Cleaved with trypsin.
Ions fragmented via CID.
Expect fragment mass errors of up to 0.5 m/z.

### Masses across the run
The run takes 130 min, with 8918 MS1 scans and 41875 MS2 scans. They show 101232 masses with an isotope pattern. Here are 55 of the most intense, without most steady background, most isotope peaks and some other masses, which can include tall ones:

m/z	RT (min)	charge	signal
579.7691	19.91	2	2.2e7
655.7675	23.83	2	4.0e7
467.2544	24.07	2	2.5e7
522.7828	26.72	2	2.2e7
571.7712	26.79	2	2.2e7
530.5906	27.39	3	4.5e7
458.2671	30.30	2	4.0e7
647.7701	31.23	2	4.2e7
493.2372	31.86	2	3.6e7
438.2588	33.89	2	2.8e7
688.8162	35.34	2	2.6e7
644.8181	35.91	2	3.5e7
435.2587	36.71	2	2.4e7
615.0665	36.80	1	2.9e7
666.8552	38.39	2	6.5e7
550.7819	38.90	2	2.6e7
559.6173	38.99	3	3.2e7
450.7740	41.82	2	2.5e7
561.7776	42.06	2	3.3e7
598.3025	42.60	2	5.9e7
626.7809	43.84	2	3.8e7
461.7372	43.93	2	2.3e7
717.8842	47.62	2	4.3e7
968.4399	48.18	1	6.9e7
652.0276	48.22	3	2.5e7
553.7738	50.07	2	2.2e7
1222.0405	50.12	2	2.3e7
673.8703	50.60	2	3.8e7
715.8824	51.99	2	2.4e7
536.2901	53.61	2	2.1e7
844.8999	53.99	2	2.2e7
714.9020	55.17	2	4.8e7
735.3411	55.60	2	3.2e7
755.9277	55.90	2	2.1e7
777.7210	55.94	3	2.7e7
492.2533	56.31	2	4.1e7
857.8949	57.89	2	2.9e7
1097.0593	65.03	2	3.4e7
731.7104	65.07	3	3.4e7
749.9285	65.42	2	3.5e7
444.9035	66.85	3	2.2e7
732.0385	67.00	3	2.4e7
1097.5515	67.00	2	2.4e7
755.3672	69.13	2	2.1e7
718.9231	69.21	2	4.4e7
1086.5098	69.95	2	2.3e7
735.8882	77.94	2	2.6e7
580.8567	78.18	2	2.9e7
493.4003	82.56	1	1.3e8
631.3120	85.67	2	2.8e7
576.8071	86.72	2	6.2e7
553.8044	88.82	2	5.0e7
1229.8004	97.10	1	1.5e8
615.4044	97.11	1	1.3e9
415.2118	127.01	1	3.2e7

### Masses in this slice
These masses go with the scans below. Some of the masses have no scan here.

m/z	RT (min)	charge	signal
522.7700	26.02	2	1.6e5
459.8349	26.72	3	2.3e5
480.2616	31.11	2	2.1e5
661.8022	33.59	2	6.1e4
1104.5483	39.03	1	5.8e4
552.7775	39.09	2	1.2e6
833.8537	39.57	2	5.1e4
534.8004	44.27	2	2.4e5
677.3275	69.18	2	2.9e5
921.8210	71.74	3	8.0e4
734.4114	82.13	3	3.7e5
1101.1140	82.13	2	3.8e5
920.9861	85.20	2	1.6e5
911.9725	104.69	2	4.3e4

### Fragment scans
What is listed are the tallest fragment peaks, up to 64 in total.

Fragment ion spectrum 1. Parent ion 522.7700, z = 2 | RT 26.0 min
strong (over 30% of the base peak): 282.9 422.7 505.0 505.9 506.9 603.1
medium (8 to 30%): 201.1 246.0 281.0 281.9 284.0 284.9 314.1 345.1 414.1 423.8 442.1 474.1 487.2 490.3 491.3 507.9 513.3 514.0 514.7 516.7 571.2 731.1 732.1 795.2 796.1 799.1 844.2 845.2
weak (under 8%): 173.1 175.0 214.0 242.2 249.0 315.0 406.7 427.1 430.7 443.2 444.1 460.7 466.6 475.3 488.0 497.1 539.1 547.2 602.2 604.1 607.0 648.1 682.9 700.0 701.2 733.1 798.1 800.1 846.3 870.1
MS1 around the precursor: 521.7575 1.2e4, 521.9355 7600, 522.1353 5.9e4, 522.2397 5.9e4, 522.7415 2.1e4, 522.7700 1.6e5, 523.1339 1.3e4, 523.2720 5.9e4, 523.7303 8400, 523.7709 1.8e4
Match: AELQEEVAR
Assignment confidence: 99%
What each peak is:
m/z 422.7: y(7)++
m/z 603.1: y(5)
m/z 731.1: y(6)
m/z 844.2: y(7)
m/z 474.1: y(4)
m/z 201.1: b(2)
m/z 246.0: y(2)
m/z 845.2: y(7) isotope
m/z 345.1: y(3)
m/z 732.1: y(6) isotope
m/z 314.1: b(3)
m/z 799.1: b(7)
m/z 487.2: y(8)++
m/z 442.1: b(4)
m/z 571.2: b(5)
m/z 604.1: y(5) isotope
m/z 870.1: b(8)
m/z 475.3: y(4) isotope
m/z 175.0: y(1)
m/z 800.1: b(7) isotope
m/z 700.0: b(6)

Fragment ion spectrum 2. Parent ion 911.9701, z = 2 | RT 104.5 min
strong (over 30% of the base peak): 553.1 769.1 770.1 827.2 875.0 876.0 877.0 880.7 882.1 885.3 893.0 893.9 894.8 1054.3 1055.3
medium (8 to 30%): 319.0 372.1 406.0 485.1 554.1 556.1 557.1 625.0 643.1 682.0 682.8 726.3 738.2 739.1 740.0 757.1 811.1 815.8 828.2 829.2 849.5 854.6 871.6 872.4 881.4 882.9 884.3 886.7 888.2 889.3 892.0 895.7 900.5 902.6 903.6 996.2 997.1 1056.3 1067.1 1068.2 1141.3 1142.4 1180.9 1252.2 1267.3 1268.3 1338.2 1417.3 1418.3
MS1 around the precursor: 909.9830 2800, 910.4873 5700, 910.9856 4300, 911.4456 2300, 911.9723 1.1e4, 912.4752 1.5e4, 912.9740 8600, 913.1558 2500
Match: (pyro)-QFLLASLANLSEFSSGR
Assignment confidence: 99%
What each peak is:
m/z 1054.3: b(10)
m/z 769.1: y(7)
m/z 1055.3: b(10) isotope
m/z 553.1: y(5)
m/z 882.1: y(8)
m/z 827.2: b(8)
m/z 770.1: y(7) isotope
m/z 996.2: y(9)
m/z 828.2: b(8) isotope
m/z 902.6: p-H2O++
m/z 682.0: y(6)
m/z 739.1: b(7)-NH3
m/z 738.2: b(7)-H2O
m/z 1067.1: y(10)
m/z 997.1: y(9) isotope
m/z 556.1: b(5)
m/z 406.0: y(4)
m/z 882.9: y(8) isotope
m/z 1417.3: b(13)
m/z 1141.3: b(11)
m/z 1418.3: b(13) isotope
m/z 1068.2: y(10) isotope
m/z 625.0: b(6)-H2O or y(12)-H2O++
m/z 485.1: b(4)
m/z 726.3: y(14)++
m/z 643.1: b(6)
m/z 1338.2: y(13)
m/z 554.1: y(5) isotope
m/z 1267.3: y(12)
m/z 1142.4: b(11) isotope
m/z 319.0: y(3)
m/z 372.1: b(3)
m/z 740.0: b(7)-NH3 isotope
m/z 557.1: b(5) isotope

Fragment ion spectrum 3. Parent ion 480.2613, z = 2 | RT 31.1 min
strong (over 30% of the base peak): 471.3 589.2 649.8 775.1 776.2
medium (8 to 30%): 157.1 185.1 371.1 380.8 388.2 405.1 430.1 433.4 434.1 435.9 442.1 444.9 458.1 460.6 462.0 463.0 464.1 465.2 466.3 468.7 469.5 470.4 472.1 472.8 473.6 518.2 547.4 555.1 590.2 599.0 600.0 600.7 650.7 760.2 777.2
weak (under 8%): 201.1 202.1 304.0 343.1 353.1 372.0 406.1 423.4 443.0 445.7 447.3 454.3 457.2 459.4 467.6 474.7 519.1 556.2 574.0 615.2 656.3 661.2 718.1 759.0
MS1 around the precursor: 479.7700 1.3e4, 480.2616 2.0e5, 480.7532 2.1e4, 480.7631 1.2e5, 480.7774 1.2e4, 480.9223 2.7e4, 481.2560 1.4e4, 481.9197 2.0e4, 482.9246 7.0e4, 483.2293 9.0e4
Match: ALGEALTER
Assignment confidence: 99%
What each peak is:
m/z 775.1: y(7)
m/z 471.3: p-H2O++
m/z 589.2: y(5)
m/z 776.2: y(7) isotope
m/z 405.1: y(3)
m/z 185.1: b(2)
m/z 555.1: b(6)
m/z 371.1: b(4)
m/z 157.1: a(2)
m/z 444.9: y(8)++
m/z 518.2: y(4)
m/z 590.2: y(5) isotope
m/z 442.1: b(5)
m/z 406.1: y(3) isotope
m/z 556.2: b(6) isotope
m/z 304.0: y(2)
m/z 519.1: y(4) isotope
m/z 353.1: b(4)-H2O
m/z 343.1: a(4)
m/z 372.0: b(4) isotope
m/z 656.3: b(7)

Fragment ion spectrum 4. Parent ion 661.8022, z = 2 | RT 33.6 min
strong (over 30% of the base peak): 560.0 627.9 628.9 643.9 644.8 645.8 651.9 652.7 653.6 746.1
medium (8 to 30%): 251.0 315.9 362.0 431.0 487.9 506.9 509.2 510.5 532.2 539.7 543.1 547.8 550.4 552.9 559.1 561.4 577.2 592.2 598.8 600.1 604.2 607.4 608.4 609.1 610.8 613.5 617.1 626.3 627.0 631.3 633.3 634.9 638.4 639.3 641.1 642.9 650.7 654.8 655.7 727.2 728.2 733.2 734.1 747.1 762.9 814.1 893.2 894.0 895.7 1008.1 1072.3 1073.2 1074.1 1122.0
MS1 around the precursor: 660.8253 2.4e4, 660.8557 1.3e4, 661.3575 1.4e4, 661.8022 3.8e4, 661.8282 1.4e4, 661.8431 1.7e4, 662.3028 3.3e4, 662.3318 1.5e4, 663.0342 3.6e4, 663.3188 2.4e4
Match: SLDNFGEENAAR
Assignment confidence: 98%
What each peak is:
m/z 652.7: p-H2O++
m/z 746.1: y(7)
m/z 560.0: y(5)
m/z 747.1: y(7) isotope
m/z 577.2: b(5)
m/z 617.1: b(6)-NH3
m/z 893.2: y(8)
m/z 559.1: b(5)-H2O
m/z 315.9: b(3)
m/z 543.1: y(5)-NH3
m/z 431.0: y(4)
m/z 894.0: y(8) isotope

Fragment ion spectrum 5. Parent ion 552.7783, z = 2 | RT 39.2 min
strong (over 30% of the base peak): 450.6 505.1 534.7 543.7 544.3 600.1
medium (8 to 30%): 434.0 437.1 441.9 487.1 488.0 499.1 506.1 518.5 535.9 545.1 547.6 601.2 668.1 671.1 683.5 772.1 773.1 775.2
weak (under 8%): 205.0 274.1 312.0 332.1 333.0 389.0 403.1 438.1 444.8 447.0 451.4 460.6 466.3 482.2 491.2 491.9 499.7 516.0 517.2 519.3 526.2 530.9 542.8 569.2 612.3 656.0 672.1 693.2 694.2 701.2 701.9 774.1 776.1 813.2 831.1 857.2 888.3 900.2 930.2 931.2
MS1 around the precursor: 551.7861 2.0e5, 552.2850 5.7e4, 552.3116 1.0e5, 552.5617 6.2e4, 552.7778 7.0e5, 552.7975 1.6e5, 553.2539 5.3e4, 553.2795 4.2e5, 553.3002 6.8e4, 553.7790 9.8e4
Match: GFQTAYYVR
Assignment confidence: 99%
What each peak is:
m/z 543.7: p-H2O++
m/z 600.1: y(4)
m/z 505.1: b(5)
m/z 450.6: y(7)++
m/z 772.1: y(6)
m/z 601.2: y(4) isotope
m/z 487.1: b(5)-H2O
m/z 773.1: y(6) isotope
m/z 437.1: y(3)
m/z 671.1: y(5)
m/z 506.1: b(5) isotope
m/z 668.1: b(6)
m/z 434.0: b(4)
m/z 488.0: b(5)-H2O isotope
m/z 274.1: y(2)
m/z 672.1: y(5) isotope
m/z 205.0: b(2)
m/z 930.2: b(8)
m/z 438.1: y(3) isotope
m/z 900.2: y(7)
m/z 831.1: b(7)
m/z 813.2: b(7)-H2O

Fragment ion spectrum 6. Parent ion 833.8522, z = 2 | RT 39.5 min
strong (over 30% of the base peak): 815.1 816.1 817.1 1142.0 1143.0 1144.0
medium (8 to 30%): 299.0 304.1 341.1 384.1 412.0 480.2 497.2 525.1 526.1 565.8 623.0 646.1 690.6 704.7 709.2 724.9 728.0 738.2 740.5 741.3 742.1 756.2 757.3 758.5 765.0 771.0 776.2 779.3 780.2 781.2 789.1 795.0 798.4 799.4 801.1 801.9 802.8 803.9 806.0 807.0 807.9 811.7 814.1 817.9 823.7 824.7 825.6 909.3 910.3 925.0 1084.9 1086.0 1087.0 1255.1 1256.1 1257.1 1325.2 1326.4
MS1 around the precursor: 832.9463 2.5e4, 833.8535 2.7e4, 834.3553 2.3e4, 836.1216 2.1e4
Match: LANLLGC(cam)C(cam)C(cam)EGDER
Assignment confidence: 99%
What each peak is:
m/z 1142.0: y(9)
m/z 1143.0: y(9) isotope
m/z 412.0: b(4)
m/z 824.7: p-H2O++
m/z 525.1: b(5)
m/z 1255.1: y(10)
m/z 742.1: b(7)
m/z 1256.1: y(10) isotope
m/z 765.0: y(6)
m/z 299.0: b(3)
m/z 925.0: y(7)
m/z 526.1: b(5) isotope

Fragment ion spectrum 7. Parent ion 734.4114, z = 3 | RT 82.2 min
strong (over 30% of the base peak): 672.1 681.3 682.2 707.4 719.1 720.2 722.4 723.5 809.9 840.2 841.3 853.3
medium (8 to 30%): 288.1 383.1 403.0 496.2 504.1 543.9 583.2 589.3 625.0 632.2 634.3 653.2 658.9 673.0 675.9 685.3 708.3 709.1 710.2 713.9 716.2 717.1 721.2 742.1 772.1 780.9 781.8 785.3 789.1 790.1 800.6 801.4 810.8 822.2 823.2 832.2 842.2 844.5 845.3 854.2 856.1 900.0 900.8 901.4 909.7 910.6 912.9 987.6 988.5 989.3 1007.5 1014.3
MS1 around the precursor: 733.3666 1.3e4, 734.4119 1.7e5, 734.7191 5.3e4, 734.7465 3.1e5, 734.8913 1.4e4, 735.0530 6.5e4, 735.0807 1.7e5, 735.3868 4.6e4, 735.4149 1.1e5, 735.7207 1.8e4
Match: VALVLSGSLPSPFTISQTDLR
Assignment confidence: 99%
What each peak is:
m/z 681.3: y(12)++
m/z 719.1: y(6)
m/z 809.9: y(15)++
m/z 840.2: b(9) or b(17)-H2O++
m/z 853.3: y(16)++
m/z 720.2: y(6) isotope
m/z 504.1: y(4)
m/z 909.7: y(17)++
m/z 589.3: y(10)++
m/z 632.2: y(5)
m/z 496.2: b(5)
m/z 583.2: b(6)
m/z 900.0: b(18)++
m/z 785.3: b(16)++
m/z 685.3: b(14)++
m/z 288.1: y(2)
m/z 832.2: y(7)
m/z 383.1: b(4)
m/z 742.1: b(15)++
m/z 403.0: y(3)

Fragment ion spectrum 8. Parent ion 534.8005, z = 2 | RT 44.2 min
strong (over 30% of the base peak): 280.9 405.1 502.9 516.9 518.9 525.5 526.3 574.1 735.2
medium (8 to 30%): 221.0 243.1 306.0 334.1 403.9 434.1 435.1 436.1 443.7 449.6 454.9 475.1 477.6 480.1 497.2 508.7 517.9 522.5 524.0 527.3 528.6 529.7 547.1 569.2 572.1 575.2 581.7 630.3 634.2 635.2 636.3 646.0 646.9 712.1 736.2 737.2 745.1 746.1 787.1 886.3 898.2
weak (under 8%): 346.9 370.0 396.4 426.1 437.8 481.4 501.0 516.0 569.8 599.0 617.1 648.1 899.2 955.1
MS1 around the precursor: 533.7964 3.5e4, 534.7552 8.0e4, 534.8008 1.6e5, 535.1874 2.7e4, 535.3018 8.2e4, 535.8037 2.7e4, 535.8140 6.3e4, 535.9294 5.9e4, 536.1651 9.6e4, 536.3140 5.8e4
Match: LGYTSLSLSK
Assignment confidence: 99%
What each peak is:
m/z 525.5: p-H2O++
m/z 735.2: y(7)
m/z 449.6: y(8)++
m/z 306.0: a(3)
m/z 634.2: y(6)
m/z 736.2: y(7) isotope
m/z 434.1: y(4)
m/z 898.2: y(8)
m/z 435.1: b(4)
m/z 334.1: b(3)
m/z 547.1: y(5)
m/z 899.2: y(8) isotope
m/z 346.9: y(3)

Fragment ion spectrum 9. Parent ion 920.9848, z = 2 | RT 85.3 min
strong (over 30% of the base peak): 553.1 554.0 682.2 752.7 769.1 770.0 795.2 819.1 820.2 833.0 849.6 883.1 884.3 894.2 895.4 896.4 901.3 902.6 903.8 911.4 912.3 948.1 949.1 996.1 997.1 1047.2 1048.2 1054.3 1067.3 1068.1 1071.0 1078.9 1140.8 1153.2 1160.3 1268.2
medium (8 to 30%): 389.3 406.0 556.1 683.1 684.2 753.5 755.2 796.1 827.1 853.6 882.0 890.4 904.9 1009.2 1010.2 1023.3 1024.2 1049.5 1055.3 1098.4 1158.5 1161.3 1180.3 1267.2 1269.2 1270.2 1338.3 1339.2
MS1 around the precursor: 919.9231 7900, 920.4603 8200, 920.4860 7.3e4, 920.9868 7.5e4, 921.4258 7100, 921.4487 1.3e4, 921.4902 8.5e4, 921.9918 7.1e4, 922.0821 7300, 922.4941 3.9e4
Match: QFLLASLANLSEFSSGR via the M+1 peak
Assignment confidence: 99%
What each peak is:
m/z 682.2: y(6)
m/z 1067.3: y(10)
m/z 769.1: y(7)
m/z 911.4: p-H2O++
m/z 1068.1: y(10) isotope
m/z 553.1: y(5)
m/z 996.1: y(9)
m/z 770.0: y(7) isotope
m/z 389.3: b(3)
m/z 882.0: y(8)
m/z 683.1: y(6) isotope
m/z 755.2: b(7)-H2O
m/z 406.0: y(4)
m/z 556.1: b(5)-NH3
m/z 1158.5: b(11)
m/z 1180.3: y(11)
m/z 1338.3: y(13)

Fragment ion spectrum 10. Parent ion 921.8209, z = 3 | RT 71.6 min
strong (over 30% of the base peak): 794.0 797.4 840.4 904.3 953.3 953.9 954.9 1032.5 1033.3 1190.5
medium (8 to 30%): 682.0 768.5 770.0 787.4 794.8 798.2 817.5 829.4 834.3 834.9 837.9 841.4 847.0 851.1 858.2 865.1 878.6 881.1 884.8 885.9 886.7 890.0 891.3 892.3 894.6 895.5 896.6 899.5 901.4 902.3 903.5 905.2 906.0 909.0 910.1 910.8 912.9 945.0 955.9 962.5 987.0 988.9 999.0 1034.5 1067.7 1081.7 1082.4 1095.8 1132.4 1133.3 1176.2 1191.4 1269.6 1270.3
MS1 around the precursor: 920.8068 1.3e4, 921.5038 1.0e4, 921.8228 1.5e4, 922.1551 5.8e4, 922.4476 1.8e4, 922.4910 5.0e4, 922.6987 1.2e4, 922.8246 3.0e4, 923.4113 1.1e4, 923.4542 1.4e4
Match: LLSGETVSAPSQPPETVVHNIVFWR
Assignment confidence: 90%
What each peak is:
m/z 1032.5: y(18)++
m/z 953.9: y(16)++
m/z 840.4: b(9)-H2O
m/z 797.4: y(13)++
m/z 834.3: y(6)
m/z 841.4: b(9)-H2O isotope
m/z 787.4: b(8)

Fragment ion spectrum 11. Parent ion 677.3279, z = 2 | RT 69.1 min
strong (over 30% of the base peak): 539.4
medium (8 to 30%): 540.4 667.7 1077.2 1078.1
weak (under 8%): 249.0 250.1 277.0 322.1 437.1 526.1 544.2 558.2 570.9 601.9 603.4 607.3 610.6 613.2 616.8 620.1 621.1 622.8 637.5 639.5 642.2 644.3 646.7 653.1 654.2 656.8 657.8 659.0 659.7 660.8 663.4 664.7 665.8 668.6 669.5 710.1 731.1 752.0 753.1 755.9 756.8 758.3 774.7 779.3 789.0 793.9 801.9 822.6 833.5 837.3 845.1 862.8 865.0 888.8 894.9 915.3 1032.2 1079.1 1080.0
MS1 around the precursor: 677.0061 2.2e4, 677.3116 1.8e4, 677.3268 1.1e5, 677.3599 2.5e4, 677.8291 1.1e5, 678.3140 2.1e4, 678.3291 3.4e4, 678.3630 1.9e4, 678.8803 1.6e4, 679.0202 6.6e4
Match: IYPDIEWDFR
Assignment confidence: 85%
Other candidates: LYPDLEWDFR (confidence 15%)
What each peak is, taking the likeliest candidate:
m/z 539.4: y(8)++
m/z 1077.2: y(8)
m/z 1078.1: y(8) isotope
m/z 249.0: a(2)
m/z 277.0: b(2)
m/z 322.1: y(2)
m/z 622.8: y(4)
m/z 752.0: y(5)
m/z 601.9: b(5)
m/z 731.1: b(6)
m/z 1032.2: b(8)
m/z 753.1: y(5) isotope

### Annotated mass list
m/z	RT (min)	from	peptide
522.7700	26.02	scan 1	AELQEEVAR
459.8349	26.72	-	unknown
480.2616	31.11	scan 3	ALGEALTER
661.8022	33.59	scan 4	SLDNFGEENAAR
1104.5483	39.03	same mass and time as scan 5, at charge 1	GFQTAYYVR
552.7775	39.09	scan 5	GFQTAYYVR
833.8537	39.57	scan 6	LANLLGC(cam)C(cam)C(cam)EGDER
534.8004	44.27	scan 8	LGYTSLSLSK
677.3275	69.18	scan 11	IYPDIEWDFR
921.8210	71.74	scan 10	LLSGETVSAPSQPPETVVHNIVFWR
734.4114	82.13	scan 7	VALVLSGSLPSPFTISQTDLR
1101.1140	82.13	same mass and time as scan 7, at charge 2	VALVLSGSLPSPFTISQTDLR
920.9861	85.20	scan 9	QFLLASLANLSEFSSGR via the M+1 peak
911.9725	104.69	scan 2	(pyro)-QFLLASLANLSEFSSGR